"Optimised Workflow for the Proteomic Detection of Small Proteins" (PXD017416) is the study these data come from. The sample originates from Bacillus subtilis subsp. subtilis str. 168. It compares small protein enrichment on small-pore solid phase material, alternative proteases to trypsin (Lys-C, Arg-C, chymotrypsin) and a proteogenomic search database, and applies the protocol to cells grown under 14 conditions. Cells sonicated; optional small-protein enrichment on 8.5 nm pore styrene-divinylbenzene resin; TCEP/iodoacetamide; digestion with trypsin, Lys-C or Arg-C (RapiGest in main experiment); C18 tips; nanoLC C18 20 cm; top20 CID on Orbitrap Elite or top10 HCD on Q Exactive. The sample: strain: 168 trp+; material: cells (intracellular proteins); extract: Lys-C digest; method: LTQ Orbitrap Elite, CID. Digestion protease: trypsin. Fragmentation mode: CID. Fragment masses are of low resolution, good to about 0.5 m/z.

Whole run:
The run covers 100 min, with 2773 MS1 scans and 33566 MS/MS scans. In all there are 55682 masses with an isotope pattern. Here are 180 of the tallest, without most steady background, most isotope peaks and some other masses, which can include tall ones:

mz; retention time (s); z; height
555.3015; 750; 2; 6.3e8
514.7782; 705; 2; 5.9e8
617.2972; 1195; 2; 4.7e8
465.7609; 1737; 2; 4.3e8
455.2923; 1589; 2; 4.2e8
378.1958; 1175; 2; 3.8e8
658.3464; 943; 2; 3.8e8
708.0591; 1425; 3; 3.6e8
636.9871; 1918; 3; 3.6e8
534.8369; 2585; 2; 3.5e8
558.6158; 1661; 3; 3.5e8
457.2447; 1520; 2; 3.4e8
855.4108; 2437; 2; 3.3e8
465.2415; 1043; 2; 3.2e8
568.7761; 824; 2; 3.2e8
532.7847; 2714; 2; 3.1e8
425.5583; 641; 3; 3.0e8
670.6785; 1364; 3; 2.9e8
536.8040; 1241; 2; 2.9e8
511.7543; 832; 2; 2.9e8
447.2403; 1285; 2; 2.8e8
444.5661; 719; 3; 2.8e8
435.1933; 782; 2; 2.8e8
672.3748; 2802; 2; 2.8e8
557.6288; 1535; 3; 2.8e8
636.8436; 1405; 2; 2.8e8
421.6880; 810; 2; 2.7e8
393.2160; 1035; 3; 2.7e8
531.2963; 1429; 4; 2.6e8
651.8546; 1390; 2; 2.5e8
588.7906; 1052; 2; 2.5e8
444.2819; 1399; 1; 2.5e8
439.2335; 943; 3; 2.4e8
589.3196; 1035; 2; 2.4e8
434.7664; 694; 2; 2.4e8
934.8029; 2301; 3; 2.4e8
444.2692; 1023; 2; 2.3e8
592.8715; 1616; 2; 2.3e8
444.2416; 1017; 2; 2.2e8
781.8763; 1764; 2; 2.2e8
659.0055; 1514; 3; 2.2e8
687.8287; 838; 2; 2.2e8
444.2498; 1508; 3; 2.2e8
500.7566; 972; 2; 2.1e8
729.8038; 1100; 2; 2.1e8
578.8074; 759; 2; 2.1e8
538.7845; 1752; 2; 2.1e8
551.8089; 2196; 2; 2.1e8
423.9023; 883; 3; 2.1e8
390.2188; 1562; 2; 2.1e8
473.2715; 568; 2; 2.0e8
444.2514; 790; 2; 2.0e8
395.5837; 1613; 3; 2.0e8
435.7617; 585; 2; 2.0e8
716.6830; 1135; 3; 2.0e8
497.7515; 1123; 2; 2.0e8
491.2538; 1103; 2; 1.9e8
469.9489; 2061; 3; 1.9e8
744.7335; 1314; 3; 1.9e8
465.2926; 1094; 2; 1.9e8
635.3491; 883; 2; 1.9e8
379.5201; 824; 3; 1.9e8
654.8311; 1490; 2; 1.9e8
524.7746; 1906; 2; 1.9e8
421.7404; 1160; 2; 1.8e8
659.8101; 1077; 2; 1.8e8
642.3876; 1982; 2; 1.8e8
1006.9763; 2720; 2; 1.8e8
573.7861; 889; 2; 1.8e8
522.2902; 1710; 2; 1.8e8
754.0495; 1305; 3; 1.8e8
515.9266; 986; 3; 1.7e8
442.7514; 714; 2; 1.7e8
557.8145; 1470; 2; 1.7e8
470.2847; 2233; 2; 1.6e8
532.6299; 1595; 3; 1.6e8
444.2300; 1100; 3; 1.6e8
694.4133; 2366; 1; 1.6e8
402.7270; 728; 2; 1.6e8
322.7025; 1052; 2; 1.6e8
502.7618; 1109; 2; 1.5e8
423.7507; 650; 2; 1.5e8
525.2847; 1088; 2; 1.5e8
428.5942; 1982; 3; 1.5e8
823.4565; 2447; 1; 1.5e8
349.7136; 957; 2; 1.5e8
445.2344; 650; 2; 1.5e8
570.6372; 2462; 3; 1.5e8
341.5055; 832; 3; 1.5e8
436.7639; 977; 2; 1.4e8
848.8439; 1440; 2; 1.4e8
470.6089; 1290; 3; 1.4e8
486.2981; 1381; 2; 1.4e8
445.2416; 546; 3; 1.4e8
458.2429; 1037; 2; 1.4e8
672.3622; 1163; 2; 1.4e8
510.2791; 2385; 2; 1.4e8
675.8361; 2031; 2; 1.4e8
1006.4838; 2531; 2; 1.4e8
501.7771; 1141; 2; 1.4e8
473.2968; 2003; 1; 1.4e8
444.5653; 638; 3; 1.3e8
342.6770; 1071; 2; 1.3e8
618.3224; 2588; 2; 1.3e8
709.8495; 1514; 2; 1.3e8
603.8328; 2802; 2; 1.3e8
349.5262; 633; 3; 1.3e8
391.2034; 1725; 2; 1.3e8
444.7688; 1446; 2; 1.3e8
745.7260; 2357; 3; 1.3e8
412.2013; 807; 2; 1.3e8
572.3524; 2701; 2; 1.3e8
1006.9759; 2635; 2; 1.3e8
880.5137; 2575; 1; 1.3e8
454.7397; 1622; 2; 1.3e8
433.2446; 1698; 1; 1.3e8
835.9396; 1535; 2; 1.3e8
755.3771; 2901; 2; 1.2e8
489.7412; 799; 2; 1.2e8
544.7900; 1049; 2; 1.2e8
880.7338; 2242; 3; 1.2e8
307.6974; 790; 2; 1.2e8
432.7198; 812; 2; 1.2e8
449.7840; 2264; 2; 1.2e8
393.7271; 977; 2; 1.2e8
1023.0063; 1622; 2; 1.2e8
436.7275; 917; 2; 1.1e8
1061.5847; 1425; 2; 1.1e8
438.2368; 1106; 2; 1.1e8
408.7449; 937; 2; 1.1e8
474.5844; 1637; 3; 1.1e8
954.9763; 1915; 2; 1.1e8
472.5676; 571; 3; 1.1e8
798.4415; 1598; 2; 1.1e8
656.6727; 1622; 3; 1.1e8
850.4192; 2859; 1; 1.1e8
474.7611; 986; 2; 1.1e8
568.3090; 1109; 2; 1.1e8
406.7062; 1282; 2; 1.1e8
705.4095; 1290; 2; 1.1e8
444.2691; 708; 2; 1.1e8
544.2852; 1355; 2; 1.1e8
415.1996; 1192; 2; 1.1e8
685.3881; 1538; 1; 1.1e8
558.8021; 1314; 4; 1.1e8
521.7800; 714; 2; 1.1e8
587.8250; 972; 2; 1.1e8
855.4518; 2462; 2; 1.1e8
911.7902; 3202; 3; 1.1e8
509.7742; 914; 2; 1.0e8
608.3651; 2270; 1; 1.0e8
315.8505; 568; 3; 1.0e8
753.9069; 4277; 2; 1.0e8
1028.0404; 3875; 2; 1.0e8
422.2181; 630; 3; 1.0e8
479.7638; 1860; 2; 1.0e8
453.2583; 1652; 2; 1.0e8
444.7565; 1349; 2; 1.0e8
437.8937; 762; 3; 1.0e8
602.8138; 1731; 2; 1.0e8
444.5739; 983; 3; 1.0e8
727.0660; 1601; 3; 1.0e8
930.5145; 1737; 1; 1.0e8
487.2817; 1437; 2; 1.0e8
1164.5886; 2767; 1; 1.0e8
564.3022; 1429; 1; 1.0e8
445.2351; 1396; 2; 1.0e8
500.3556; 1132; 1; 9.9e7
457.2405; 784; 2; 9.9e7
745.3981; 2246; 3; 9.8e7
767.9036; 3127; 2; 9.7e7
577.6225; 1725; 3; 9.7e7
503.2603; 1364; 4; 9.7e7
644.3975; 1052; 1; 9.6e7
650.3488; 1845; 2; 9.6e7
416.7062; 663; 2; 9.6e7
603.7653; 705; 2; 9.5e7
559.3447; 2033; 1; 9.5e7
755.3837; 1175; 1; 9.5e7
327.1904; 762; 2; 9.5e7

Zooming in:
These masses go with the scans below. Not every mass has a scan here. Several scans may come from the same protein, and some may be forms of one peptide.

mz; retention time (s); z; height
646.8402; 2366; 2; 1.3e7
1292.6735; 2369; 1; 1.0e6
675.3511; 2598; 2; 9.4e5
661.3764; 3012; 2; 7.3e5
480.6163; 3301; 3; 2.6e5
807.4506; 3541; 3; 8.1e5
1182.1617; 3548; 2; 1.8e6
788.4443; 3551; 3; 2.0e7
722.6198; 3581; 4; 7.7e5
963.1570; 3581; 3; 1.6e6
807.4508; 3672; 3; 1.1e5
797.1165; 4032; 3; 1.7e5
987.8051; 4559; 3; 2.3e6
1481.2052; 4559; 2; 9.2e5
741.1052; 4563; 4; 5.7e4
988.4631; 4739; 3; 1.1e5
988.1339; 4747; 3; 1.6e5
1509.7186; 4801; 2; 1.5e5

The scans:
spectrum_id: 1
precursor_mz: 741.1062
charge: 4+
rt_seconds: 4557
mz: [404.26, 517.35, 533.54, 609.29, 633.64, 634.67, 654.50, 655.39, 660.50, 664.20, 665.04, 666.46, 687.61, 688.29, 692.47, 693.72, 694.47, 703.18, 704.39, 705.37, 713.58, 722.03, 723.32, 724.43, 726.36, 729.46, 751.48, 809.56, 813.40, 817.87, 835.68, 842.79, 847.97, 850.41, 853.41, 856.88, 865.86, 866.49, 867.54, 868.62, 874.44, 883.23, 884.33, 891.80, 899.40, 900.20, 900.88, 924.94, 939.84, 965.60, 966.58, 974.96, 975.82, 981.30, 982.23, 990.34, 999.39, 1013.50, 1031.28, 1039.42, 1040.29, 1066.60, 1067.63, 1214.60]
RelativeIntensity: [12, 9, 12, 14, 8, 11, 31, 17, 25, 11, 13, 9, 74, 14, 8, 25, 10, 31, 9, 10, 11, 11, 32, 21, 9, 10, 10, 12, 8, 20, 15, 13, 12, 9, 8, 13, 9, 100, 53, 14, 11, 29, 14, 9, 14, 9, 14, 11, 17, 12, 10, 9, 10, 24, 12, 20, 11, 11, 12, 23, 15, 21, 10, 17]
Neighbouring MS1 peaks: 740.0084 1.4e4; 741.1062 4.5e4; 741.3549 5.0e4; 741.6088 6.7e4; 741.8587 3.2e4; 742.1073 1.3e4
Candidate: FNFSDDSAETNVNEVLITVYDALQEK
Confidence: confident
Alternatives: none in contention
Peak assignments:
ion	m/z
y3	404.26
y4	517.35
y6	703.18
y7	866.49
y8	965.60
y9	1066.60
y14++	817.87
y17++	974.96
b6	726.36
b7	813.40
b9	1013.50
b15++	835.68
y9 isotope	1067.63

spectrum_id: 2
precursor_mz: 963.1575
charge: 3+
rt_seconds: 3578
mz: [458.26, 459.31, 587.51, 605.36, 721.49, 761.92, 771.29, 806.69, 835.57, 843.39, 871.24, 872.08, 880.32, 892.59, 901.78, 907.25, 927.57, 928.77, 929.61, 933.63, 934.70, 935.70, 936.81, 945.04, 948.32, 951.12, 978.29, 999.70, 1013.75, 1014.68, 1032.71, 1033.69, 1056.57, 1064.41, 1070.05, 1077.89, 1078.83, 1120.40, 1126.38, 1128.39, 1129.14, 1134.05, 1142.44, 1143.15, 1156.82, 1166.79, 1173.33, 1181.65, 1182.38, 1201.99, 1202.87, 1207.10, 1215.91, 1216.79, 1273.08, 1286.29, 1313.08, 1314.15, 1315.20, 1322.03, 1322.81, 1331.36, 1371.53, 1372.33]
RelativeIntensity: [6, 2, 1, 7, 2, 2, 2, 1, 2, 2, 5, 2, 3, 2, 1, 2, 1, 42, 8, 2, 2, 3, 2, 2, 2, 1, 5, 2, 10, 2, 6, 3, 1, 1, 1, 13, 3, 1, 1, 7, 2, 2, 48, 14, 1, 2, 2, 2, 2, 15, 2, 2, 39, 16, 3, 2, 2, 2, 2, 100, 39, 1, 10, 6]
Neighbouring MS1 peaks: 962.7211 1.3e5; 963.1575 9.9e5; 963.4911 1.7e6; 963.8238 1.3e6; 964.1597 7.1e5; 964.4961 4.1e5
Candidate: ANVLESSRLWREVAEDVAQEFPDVK
Confidence: confident
Alternatives: none in contention
Peak assignments:
ion	m/z
y4	458.26
y5	605.36
y9	1032.71
b12++	721.49
b15++	871.24
b16++	928.77
b17++	978.29
b18++	1013.75
b19++	1077.89
b20++	1142.44
b21++	1215.91
b23++	1322.03
b24++	1371.53
y4 isotope	459.31
y9 isotope	1033.69

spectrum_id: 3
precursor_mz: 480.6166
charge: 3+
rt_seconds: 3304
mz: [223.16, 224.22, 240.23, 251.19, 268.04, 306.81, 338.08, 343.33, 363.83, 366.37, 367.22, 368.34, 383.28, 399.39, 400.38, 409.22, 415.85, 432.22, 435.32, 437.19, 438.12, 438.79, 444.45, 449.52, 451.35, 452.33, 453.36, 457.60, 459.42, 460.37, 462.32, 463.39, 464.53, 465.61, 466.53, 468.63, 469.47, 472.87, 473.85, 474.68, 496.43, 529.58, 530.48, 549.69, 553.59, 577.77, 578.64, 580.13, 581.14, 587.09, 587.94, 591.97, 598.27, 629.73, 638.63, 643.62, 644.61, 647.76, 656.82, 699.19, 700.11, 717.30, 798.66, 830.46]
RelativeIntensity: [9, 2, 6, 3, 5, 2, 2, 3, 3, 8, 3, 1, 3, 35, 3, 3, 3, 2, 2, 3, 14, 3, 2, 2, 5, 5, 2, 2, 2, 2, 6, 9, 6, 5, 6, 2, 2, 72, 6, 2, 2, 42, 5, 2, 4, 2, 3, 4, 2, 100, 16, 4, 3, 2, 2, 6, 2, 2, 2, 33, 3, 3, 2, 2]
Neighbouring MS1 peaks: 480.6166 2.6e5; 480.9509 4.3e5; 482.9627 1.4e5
Candidate: [Delta:H(2)C(2)]-QLDLFANLRPVK
Confidence: fairly confident
Alternatives: none in contention
Peak assignments:
ion	m/z
y3	343.33
y6++	363.83
y7++	399.39
y8++	472.87
y9++	529.58
y10++	587.09
b2	268.04
b3	383.28
b2-NH3	251.19
a2	240.23

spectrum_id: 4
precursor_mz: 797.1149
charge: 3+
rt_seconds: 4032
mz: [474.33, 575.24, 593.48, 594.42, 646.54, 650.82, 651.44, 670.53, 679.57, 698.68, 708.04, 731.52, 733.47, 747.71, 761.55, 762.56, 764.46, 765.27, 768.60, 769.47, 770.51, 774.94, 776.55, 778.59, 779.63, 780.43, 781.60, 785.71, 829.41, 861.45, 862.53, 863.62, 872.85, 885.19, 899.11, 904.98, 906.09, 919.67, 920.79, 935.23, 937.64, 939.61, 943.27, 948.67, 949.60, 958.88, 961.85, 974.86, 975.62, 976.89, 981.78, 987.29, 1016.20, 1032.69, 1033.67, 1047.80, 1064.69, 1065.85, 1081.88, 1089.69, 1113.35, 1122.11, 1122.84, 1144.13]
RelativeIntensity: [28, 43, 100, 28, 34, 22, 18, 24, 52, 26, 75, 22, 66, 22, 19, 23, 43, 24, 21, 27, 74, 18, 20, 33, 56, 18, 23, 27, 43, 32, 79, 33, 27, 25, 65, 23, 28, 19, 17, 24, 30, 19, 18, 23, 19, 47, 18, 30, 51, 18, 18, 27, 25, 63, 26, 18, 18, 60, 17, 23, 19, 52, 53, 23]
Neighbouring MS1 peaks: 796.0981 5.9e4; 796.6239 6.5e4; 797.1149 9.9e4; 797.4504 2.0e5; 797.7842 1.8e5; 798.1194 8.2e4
Candidate: [Delta:H(2)C(2)]-RIALLPGDGIGPEVLESATDVLK
Confidence: tentative
Alternatives: none in contention
Peak assignments:
ion	m/z
y4	474.33
y6	646.54
y7	733.47
y9	975.62
y12++	650.82
y13++	679.57
y18++	899.11
y21++	1047.80
b5	593.48
b9	919.67
b10	1032.69
b11	1089.69
b14++	708.04
b16++	829.41
b17++	872.85
b19++	958.88
b20++	1016.20
b21++	1065.85
b22++	1122.11
b22-H2O++	1113.35
y15++ or b15++	764.46
y8 or b8	862.53
b5 isotope	594.42
b10 isotope	1033.67

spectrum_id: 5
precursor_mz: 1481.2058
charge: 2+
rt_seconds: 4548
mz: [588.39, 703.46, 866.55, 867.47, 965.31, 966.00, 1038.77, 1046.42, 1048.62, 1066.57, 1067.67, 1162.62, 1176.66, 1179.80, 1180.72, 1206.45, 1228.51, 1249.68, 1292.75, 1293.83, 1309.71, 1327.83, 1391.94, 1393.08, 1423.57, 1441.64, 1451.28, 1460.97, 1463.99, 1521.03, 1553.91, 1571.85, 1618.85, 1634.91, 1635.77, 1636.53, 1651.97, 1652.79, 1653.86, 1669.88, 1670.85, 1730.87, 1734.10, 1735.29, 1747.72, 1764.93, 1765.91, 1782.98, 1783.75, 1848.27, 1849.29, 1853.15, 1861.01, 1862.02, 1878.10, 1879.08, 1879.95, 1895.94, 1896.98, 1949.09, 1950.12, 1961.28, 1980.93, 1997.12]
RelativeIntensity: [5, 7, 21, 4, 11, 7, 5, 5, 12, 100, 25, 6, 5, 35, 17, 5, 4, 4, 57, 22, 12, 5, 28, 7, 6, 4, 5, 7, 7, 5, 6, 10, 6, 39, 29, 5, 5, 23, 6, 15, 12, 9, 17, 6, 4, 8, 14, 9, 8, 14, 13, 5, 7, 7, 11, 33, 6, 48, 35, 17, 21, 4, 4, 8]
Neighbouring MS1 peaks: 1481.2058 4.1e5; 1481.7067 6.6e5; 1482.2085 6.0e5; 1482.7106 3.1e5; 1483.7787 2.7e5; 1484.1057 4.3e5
The same neutral mass as scan 1, in a different charge state and at about the same time. Shared peaks include scan 1's y6, y7, y8 and y9.
Candidate: FNFSDDSAETNVNEVLITVYDALQEK
Confidence: confident
Alternatives: none in contention
Peak assignments:
ion	m/z
y5	588.39
y6	703.46
y7	866.55
y8	965.31
y9	1066.57
y10	1179.80
y11	1292.75
y12	1391.94
y13	1521.03
y14	1634.91
y15	1734.10
y16	1848.27
y17	1949.09
b11	1228.51
b12	1327.83
b13	1441.64
b15	1669.88
b16	1782.98
b17	1895.94
b18	1997.12
y9-H2O	1048.62
y10-NH3	1162.62
b12-H2O	1309.71
b13-H2O	1423.57
b15-H2O	1651.97
b15-NH3	1652.79
b16-H2O	1764.93
b16-NH3	1765.91
b17-H2O	1878.10
b17-NH3	1879.08
y9 isotope	1067.67
y10 isotope	1180.72
y11 isotope	1293.83
y12 isotope	1393.08
y14 isotope	1635.77
b15-NH3 isotope	1653.86
b15 isotope	1670.85
y15 isotope	1735.29
y16 isotope	1849.29
b17-NH3 isotope	1879.95
b17 isotope	1896.98
y17 isotope	1950.12

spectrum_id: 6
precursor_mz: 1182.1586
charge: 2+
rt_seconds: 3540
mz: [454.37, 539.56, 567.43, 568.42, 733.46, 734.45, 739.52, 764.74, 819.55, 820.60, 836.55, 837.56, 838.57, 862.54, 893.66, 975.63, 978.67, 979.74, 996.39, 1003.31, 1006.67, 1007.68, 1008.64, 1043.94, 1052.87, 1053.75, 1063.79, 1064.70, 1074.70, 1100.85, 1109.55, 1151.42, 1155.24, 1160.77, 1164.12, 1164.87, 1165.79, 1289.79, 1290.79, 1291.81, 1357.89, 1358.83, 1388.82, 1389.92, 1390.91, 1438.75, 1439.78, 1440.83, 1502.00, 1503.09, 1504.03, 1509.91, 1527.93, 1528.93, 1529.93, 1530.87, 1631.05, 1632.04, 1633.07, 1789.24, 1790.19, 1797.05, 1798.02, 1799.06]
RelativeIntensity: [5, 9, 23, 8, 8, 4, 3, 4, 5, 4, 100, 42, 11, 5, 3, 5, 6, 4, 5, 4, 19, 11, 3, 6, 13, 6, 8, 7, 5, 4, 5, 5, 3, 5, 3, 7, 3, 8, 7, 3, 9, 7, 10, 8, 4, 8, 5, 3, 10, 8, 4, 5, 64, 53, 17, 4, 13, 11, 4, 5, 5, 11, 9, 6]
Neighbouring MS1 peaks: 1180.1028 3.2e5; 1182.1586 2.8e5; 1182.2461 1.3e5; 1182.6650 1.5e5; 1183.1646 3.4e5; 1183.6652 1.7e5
Candidate: RIALLPGDGIGPEVLESATDVLK
Confidence: confident
Alternatives: none in contention
Peak assignments:
ion	m/z
y7	733.46
y8	862.54
y9	975.63
y10	1074.70
y13	1357.89
y15	1527.93
y15++	764.74
y18	1797.05
b4	454.37
b5	567.43
b8	836.55
b9	893.66
b10	1006.67
b11	1063.79
b12	1160.77
b13	1289.79
b14	1388.82
b15	1502.00
b16	1631.05
b21++	1052.87
y15-H2O	1509.91
b8-NH3	819.55
a5	539.56
a10	978.67
b5 isotope	568.42
y7 isotope	734.45
b8 isotope	837.56
b10 isotope	1007.68
b11 isotope	1064.70
b13 isotope	1290.79
y13 isotope	1358.83
b14 isotope	1389.92
b15 isotope	1503.09
y15 isotope	1528.93
b16 isotope	1632.04
y18 isotope	1798.02

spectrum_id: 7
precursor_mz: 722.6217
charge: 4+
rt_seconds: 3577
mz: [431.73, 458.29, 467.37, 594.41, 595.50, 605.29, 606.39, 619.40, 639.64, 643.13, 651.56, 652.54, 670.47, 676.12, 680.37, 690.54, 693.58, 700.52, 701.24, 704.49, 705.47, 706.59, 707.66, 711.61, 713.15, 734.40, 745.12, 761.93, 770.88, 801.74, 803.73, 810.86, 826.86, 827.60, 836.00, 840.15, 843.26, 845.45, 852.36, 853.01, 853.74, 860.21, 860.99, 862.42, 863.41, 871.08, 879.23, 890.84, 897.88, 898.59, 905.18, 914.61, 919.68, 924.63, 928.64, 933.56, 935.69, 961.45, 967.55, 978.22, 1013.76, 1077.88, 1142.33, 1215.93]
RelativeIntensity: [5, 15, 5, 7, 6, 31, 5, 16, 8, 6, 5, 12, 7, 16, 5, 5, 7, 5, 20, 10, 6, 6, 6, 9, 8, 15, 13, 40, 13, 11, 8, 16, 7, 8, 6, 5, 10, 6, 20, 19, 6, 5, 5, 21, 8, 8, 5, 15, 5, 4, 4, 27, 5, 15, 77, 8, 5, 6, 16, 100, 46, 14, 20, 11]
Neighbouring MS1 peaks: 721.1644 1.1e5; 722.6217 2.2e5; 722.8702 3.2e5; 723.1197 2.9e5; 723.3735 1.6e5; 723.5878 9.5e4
Same neutral mass as scan 2, in a different charge state and at about the same time. Shared peaks include scan 2's b16++, b17++, b18++, b19++, b20++, b21++, y4 and y5.
Candidate: ANVLESSRLWREVAEDVAQEFPDVK
Confidence: confident
Alternatives: none in contention
Peak assignments:
ion	m/z
y4	458.29
y5	605.29
y6	734.40
y7	862.42
y7++	431.73
y8++	467.37
b7	701.24
b13++	770.88
b15++	871.08
b16++	928.64
b16+++	619.40
b17++	978.22
b17+++	652.54
b18++	1013.76
b18+++	676.12
b19++	1077.88
b20++	1142.33
b21++	1215.93
b21+++	810.86
b22+++	843.26
b24+++	914.61
y7-NH3	845.45
b20+++ or b13-H2O++	761.93
y5 isotope	606.39
y7 isotope	863.41

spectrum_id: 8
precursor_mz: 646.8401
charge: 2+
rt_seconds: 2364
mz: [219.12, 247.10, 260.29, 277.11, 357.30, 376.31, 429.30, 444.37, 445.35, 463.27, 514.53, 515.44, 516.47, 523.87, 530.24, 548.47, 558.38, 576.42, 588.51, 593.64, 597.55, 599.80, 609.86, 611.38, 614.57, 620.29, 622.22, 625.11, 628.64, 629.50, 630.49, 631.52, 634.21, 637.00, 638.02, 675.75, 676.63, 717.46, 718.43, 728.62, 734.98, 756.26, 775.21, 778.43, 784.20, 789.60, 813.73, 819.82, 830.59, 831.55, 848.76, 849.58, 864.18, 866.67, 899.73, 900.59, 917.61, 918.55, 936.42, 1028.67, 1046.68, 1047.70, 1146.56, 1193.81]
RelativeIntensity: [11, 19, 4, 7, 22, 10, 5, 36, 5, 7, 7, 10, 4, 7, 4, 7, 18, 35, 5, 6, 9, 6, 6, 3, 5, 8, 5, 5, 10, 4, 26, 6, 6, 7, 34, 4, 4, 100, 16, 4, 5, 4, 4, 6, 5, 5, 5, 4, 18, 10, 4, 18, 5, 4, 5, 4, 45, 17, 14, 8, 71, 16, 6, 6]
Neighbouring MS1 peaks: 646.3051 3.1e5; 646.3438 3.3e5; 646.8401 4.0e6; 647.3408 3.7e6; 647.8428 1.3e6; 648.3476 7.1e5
Candidate: VFESLSDASPLK
Confidence: confident
Alternatives: none in contention
Peak assignments:
ion	m/z
y2	260.29
y3	357.30
y4	444.37
y5	515.44
y6	630.49
y7	717.46
y8	830.59
y9	917.61
y10	1046.68
y10++	523.87
y11	1193.81
y11++	597.55
b2	247.10
b3	376.31
b4	463.27
b5	576.42
b7	778.43
b8	849.58
b9	936.42
b11	1146.56
y10-H2O	1028.67
b5-H2O	558.38
a2	219.12
a5	548.47
precursor-H2O++	638.02
y5 isotope	516.47
y6 isotope	631.52
y7 isotope	718.43
y10 isotope	1047.70

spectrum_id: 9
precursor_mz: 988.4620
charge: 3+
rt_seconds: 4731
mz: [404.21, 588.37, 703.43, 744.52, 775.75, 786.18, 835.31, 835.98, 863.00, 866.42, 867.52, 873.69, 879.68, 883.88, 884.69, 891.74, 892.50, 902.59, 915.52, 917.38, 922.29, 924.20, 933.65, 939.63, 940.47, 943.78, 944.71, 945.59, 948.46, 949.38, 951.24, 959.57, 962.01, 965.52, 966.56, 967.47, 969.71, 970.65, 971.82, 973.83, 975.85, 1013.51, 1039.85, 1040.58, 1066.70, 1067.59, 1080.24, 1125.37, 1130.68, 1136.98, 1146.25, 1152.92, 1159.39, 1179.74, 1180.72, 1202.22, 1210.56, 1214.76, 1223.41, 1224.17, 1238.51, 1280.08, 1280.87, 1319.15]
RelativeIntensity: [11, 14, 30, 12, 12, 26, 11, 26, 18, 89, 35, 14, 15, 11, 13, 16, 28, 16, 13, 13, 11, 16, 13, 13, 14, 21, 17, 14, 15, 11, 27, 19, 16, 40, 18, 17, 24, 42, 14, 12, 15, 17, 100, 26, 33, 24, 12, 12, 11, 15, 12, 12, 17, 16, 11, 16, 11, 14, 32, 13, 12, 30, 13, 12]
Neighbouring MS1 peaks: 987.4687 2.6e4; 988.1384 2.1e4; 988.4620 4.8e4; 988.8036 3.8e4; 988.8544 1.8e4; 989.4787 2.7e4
Candidate: FNFSDDSAETNVN[Deamidated]EVLITVYDALQEK selected as M+1
Confidence: leaning
Alternatives: FNFSDDSAETN[Deamidated]VN[Deamidated]EVLITVYDALQEK - doubtful
Peak assignments, taking the likeliest candidate:
ion	m/z
y3	404.21
y5	588.37
y6	703.43
y7	866.42
y8	965.52
y9	1066.70
y10	1179.74
y17++	975.85
b9	1013.51
b15++	835.98
b16++	892.50
b20++	1130.68
b22++	1223.41
b23++	1280.08
b11-H2O	1210.56
b22-H2O++	1214.76
y18++ or b19-H2O++	1039.85
y7 isotope	867.52
y8 isotope	966.56
y9 isotope	1067.59
y10 isotope	1180.72

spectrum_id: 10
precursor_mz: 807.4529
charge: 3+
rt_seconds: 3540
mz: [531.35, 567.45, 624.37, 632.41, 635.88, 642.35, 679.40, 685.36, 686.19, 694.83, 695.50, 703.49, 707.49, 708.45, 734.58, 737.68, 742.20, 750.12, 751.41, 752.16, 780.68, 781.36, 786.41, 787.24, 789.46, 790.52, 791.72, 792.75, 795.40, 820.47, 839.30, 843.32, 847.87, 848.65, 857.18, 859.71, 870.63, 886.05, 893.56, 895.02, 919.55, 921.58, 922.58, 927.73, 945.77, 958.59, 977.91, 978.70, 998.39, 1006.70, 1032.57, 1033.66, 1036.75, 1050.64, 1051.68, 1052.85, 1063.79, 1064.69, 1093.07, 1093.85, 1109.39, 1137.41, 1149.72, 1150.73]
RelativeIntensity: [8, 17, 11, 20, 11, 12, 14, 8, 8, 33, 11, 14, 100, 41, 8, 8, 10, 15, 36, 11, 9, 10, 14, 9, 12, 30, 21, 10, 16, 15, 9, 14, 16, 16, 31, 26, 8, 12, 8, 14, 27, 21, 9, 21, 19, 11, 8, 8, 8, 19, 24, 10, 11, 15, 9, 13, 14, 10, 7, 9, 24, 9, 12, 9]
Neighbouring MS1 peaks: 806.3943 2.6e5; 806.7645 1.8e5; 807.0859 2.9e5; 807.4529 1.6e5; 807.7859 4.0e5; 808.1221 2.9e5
Against scan 6, the neutral mass is about 57.03 Da heavier. The peaks in common include scan 6's b5, b9, b10 and b11. Shifted by that mass: that scan's y7 to 790.52, y8 to 919.55, y9 to 1032.57.
Candidate: RIALLPGDGIGPEVLESATD[Carbamidomethyl]VLK
Confidence: leaning
Alternatives: none in contention
Peak assignments:
ion	m/z
y4	531.35
y5	632.41
y6	703.49
y7	790.52
y8	919.55
y9	1032.57
y12++	679.40
y18++	927.73
b5	567.45
b9	893.56
b10	1006.70
b11	1063.79
b14++	694.83
b15++	751.41
b17++	859.71
b18++	895.02
b19++	945.77
y9 isotope	1033.66
b11 isotope	1064.69

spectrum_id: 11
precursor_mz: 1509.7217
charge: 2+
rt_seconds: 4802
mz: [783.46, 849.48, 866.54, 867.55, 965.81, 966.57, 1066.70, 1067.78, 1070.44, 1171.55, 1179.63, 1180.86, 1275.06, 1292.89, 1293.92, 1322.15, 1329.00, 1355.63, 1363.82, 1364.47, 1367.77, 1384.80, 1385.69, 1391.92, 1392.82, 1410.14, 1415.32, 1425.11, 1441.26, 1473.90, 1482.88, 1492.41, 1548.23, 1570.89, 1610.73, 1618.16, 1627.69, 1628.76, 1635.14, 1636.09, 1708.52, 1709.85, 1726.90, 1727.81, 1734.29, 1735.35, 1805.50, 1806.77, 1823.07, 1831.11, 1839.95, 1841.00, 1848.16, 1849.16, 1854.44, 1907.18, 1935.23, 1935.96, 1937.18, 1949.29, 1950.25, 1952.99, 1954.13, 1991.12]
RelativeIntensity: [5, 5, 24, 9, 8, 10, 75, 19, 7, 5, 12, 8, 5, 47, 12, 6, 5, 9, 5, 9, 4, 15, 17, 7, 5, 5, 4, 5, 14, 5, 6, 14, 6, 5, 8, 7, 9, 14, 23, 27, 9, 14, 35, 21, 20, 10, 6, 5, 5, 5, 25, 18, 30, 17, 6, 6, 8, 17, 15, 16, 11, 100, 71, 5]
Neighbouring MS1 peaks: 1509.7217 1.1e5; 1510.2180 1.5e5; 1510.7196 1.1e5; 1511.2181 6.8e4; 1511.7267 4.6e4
Candidate: [Carbamidomethyl]-FNFSDDSAETNVNEVLITVYDALQEK
Confidence: doubtful
Alternatives: FNFSD[Carbamidomethyl]DSAETNVNEVLITVYDALQEK - doubtful; FNFSDD[Carbamidomethyl]SAETNVNEVLITVYDALQEK - doubtful
Peak assignments, taking the likeliest candidate:
ion	m/z
y7	866.54
y8	965.81
y9	1066.70
y10	1179.63
y11	1292.89
y12	1391.92
y14	1635.14
y15	1734.29
y16	1848.16
y17	1949.29
b6	783.46
b9	1070.44
b10	1171.55
b12	1384.80
b14	1627.69
b15	1726.90
b16	1839.95
b17	1952.99
y7-NH3	849.48
y11-H2O	1275.06
y16-NH3	1831.11
b12-NH3	1367.77
b14-NH3	1610.73
b15-NH3	1709.85
b16-NH3	1823.07
b17-H2O	1935.23
b17-NH3	1935.96
y7 isotope	867.55
y9 isotope	1067.78
y11 isotope	1293.92
y12 isotope	1392.82
y14 isotope	1636.09
b15 isotope	1727.81
y15 isotope	1735.35
b16 isotope	1841.00
y16 isotope	1849.16
y17 isotope	1950.25
b17 isotope	1954.13

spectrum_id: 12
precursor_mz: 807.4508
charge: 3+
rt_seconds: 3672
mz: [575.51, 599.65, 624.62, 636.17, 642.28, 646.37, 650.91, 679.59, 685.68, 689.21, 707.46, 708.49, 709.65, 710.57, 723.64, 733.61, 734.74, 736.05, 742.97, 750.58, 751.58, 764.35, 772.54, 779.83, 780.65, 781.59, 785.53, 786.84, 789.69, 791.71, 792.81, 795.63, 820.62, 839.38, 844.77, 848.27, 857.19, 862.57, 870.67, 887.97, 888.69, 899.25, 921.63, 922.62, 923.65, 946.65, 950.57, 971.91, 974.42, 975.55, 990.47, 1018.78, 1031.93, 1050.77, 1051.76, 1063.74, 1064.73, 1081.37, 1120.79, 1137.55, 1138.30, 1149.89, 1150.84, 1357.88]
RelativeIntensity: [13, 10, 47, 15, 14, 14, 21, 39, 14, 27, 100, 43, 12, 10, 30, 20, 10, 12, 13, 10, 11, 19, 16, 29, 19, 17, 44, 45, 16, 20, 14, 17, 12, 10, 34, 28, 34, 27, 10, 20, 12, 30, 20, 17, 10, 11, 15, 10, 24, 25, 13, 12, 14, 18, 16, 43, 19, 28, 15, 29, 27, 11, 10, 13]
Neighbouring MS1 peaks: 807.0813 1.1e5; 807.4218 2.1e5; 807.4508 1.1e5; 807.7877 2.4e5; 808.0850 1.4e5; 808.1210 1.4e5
Candidate: [Carbamidomethyl]-RIALLPGDGIGPEVLESATDVLK
Confidence: tentative
Alternatives: none in contention
Peak assignments:
ion	m/z
y5	575.51
y6	646.37
y7	733.61
y8	862.57
y9	975.55
y12++	650.91
y13	1357.88
y13++	679.59
y14++	736.05
y18++	899.25
b5	624.62
b9	950.57
b10	1063.74
b11	1120.79
b14++	723.64
b16++	844.77
b19++	974.42
b20++	1031.93
b21++	1081.37
y7 isotope	734.74
b10 isotope	1064.73

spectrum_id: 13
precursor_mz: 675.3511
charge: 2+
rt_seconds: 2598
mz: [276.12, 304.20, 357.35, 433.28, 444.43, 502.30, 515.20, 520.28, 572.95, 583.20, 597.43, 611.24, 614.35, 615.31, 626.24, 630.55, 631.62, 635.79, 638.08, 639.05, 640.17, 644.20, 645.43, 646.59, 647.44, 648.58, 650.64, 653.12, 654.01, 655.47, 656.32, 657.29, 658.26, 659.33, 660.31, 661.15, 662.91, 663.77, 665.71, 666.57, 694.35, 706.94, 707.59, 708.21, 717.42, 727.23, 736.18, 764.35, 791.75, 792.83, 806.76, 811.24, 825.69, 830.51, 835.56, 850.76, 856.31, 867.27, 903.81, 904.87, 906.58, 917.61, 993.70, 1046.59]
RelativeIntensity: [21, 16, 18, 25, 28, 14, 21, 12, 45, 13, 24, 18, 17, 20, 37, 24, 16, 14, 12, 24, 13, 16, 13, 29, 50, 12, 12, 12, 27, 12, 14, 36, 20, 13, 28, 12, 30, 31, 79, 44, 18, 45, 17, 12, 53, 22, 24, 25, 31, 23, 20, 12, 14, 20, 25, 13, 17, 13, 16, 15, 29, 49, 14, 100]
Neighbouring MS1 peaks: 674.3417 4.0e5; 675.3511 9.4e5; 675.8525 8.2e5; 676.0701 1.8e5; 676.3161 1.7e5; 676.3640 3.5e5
Compared with scan 8, this peptide measures about 57.02 Da heavier. Recurring here: scan 8's y3, y4, y6, y7, y8, y9, y10 and y11++. Shifted by that mass: scan 8's b2 to 304.20, b3 to 433.28, b4 to 520.28, b7 to 835.56, b8 to 906.58.
Candidate: [Carbamidomethyl]-VFESLSDASPLK
Confidence: leaning
Alternatives: none in contention
Peak assignments:
ion	m/z
y3	357.35
y4	444.43
y6	630.55
y7	717.42
y8	830.51
y9	917.61
y10	1046.59
y11++	597.43
b2	304.20
b3	433.28
b4	520.28
b7	835.56
b8	906.58
b9	993.70
b4-H2O	502.30
b5-H2O	615.31

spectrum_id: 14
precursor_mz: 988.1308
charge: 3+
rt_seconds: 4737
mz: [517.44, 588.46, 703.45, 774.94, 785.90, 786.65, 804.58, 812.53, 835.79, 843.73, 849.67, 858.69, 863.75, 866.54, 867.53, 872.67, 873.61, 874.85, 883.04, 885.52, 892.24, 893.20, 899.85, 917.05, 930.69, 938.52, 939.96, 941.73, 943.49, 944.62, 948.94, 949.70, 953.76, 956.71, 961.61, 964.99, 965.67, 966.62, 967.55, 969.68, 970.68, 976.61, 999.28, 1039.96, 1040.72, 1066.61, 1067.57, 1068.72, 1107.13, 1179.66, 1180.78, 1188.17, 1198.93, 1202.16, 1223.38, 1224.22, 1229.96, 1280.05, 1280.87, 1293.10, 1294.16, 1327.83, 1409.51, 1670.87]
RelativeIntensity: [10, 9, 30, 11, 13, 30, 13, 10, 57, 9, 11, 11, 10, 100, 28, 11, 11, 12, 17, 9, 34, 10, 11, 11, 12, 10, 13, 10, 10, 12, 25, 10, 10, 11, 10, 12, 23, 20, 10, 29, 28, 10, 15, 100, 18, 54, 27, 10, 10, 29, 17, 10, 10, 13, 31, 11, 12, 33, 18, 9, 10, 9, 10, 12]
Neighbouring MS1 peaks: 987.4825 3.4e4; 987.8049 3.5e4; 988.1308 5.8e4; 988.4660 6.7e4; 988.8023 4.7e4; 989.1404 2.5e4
Candidate: FNFSDDSAETN[Deamidated]VNEVLITVYDALQEK
Confidence: doubtful
Alternatives: FN[Deamidated]FSDDSAETNVNEVLITVYDALQEK - doubtful; FNFSDDSAETNVN[Deamidated]EVLITVYDALQEK - doubtful
Peak assignments, taking the likeliest candidate:
ion	m/z
y4	517.44
y5	588.46
y6	703.45
y7	866.54
y8	965.67
y9	1066.61
y10	1179.66
y18++	1039.96
b14++	786.65
b15	1670.87
b15++	835.79
b16++	892.24
b17++	948.94
b21++	1188.17
b22++	1223.38
b23++	1280.05
y15-H2O++	858.69
b17-H2O++	939.96
y9 isotope	1067.57
y10 isotope	1180.78

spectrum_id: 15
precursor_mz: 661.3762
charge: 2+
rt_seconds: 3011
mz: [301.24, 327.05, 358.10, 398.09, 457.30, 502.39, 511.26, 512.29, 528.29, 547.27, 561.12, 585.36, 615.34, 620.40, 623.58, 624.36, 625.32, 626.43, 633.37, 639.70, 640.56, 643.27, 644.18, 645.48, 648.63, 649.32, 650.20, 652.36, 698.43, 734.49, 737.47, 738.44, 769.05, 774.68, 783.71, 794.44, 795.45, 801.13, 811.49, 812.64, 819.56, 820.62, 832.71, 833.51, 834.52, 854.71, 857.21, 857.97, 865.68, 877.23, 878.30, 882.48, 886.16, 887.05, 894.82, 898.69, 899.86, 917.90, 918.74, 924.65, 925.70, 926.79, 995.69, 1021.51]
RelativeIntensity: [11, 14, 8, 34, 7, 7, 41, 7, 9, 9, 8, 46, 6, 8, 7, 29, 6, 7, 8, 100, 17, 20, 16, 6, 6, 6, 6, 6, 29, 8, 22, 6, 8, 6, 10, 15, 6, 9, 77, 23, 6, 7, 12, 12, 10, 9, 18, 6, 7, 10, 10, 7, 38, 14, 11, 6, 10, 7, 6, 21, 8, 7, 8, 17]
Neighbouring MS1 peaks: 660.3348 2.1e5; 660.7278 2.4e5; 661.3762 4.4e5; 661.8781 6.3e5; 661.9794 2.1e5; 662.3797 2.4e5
Candidate: [Delta:H(2)C(2)]-NADAILLGAVGGPK
Confidence: fairly confident
Alternatives: none in contention
Peak assignments:
ion	m/z
y3	301.24
y4	358.10
y5	457.30
y6	528.29
y7	585.36
y8	698.43
y9	811.49
y10	924.65
y11	995.69
b3	327.05
b4	398.09
b5	511.26
b6	624.36
b7	737.47
b8	794.44
b11	1021.51
precursor-H2O++	652.36
b5 isotope	512.29
b6 isotope	625.32
b7 isotope	738.44
b8 isotope	795.45
y9 isotope	812.64
y10 isotope	925.70

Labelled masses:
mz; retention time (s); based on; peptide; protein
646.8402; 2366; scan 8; VFESLSDASPLK; leuB
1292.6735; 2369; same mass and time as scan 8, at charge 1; VFESLSDASPLK; leuB
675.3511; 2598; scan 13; [Carbamidomethyl]-VFESLSDASPLK (uncertain); leuB, if the peptide is right
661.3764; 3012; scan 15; [Delta:H(2)C(2)]-NADAILLGAVGGPK; leuB
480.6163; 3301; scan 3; [Delta:H(2)C(2)]-QLDLFANLRPVK; leuB
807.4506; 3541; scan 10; RIALLPGDGIGPEVLESATD[Carbamidomethyl]VLK (uncertain); leuB, if the peptide is right
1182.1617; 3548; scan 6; RIALLPGDGIGPEVLESATDVLK; leuB
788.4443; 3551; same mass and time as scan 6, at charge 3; RIALLPGDGIGPEVLESATDVLK; leuB
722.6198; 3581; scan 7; ANVLESSRLWREVAEDVAQEFPDVK; leuB
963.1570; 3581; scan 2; ANVLESSRLWREVAEDVAQEFPDVK; leuB
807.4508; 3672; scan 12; [Carbamidomethyl]-RIALLPGDGIGPEVLESATDVLK (only a guess); leuB, if the peptide is right
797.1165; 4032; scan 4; [Delta:H(2)C(2)]-RIALLPGDGIGPEVLESATDVLK (uncertain); leuB, if the peptide is right
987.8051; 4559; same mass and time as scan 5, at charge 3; FNFSDDSAETNVNEVLITVYDALQEK; yrzL
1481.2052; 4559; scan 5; FNFSDDSAETNVNEVLITVYDALQEK; yrzL
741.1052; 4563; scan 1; FNFSDDSAETNVNEVLITVYDALQEK; yrzL
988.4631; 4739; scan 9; FNFSDDSAETNVN[Deamidated]EVLITVYDALQEK selected as M+1 (modification uncertain); yrzL
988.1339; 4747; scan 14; FNFSDDSAETN[Deamidated]VNEVLITVYDALQEK (site uncertain); yrzL
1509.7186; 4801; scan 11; [Carbamidomethyl]-FNFSDDSAETNVNEVLITVYDALQEK (only a guess); yrzL, if the peptide is right

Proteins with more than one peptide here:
- Scans 2, 3, 6, 7, 8 and 15: 5 peptides of 3-isopropylmalate dehydrogenase (leuB, P05645). These scans cover residues 4-26, 65-78, 98-121 and 193-217 of its 365 residues. Scans 4, 10, 12 and 13 may belong here too.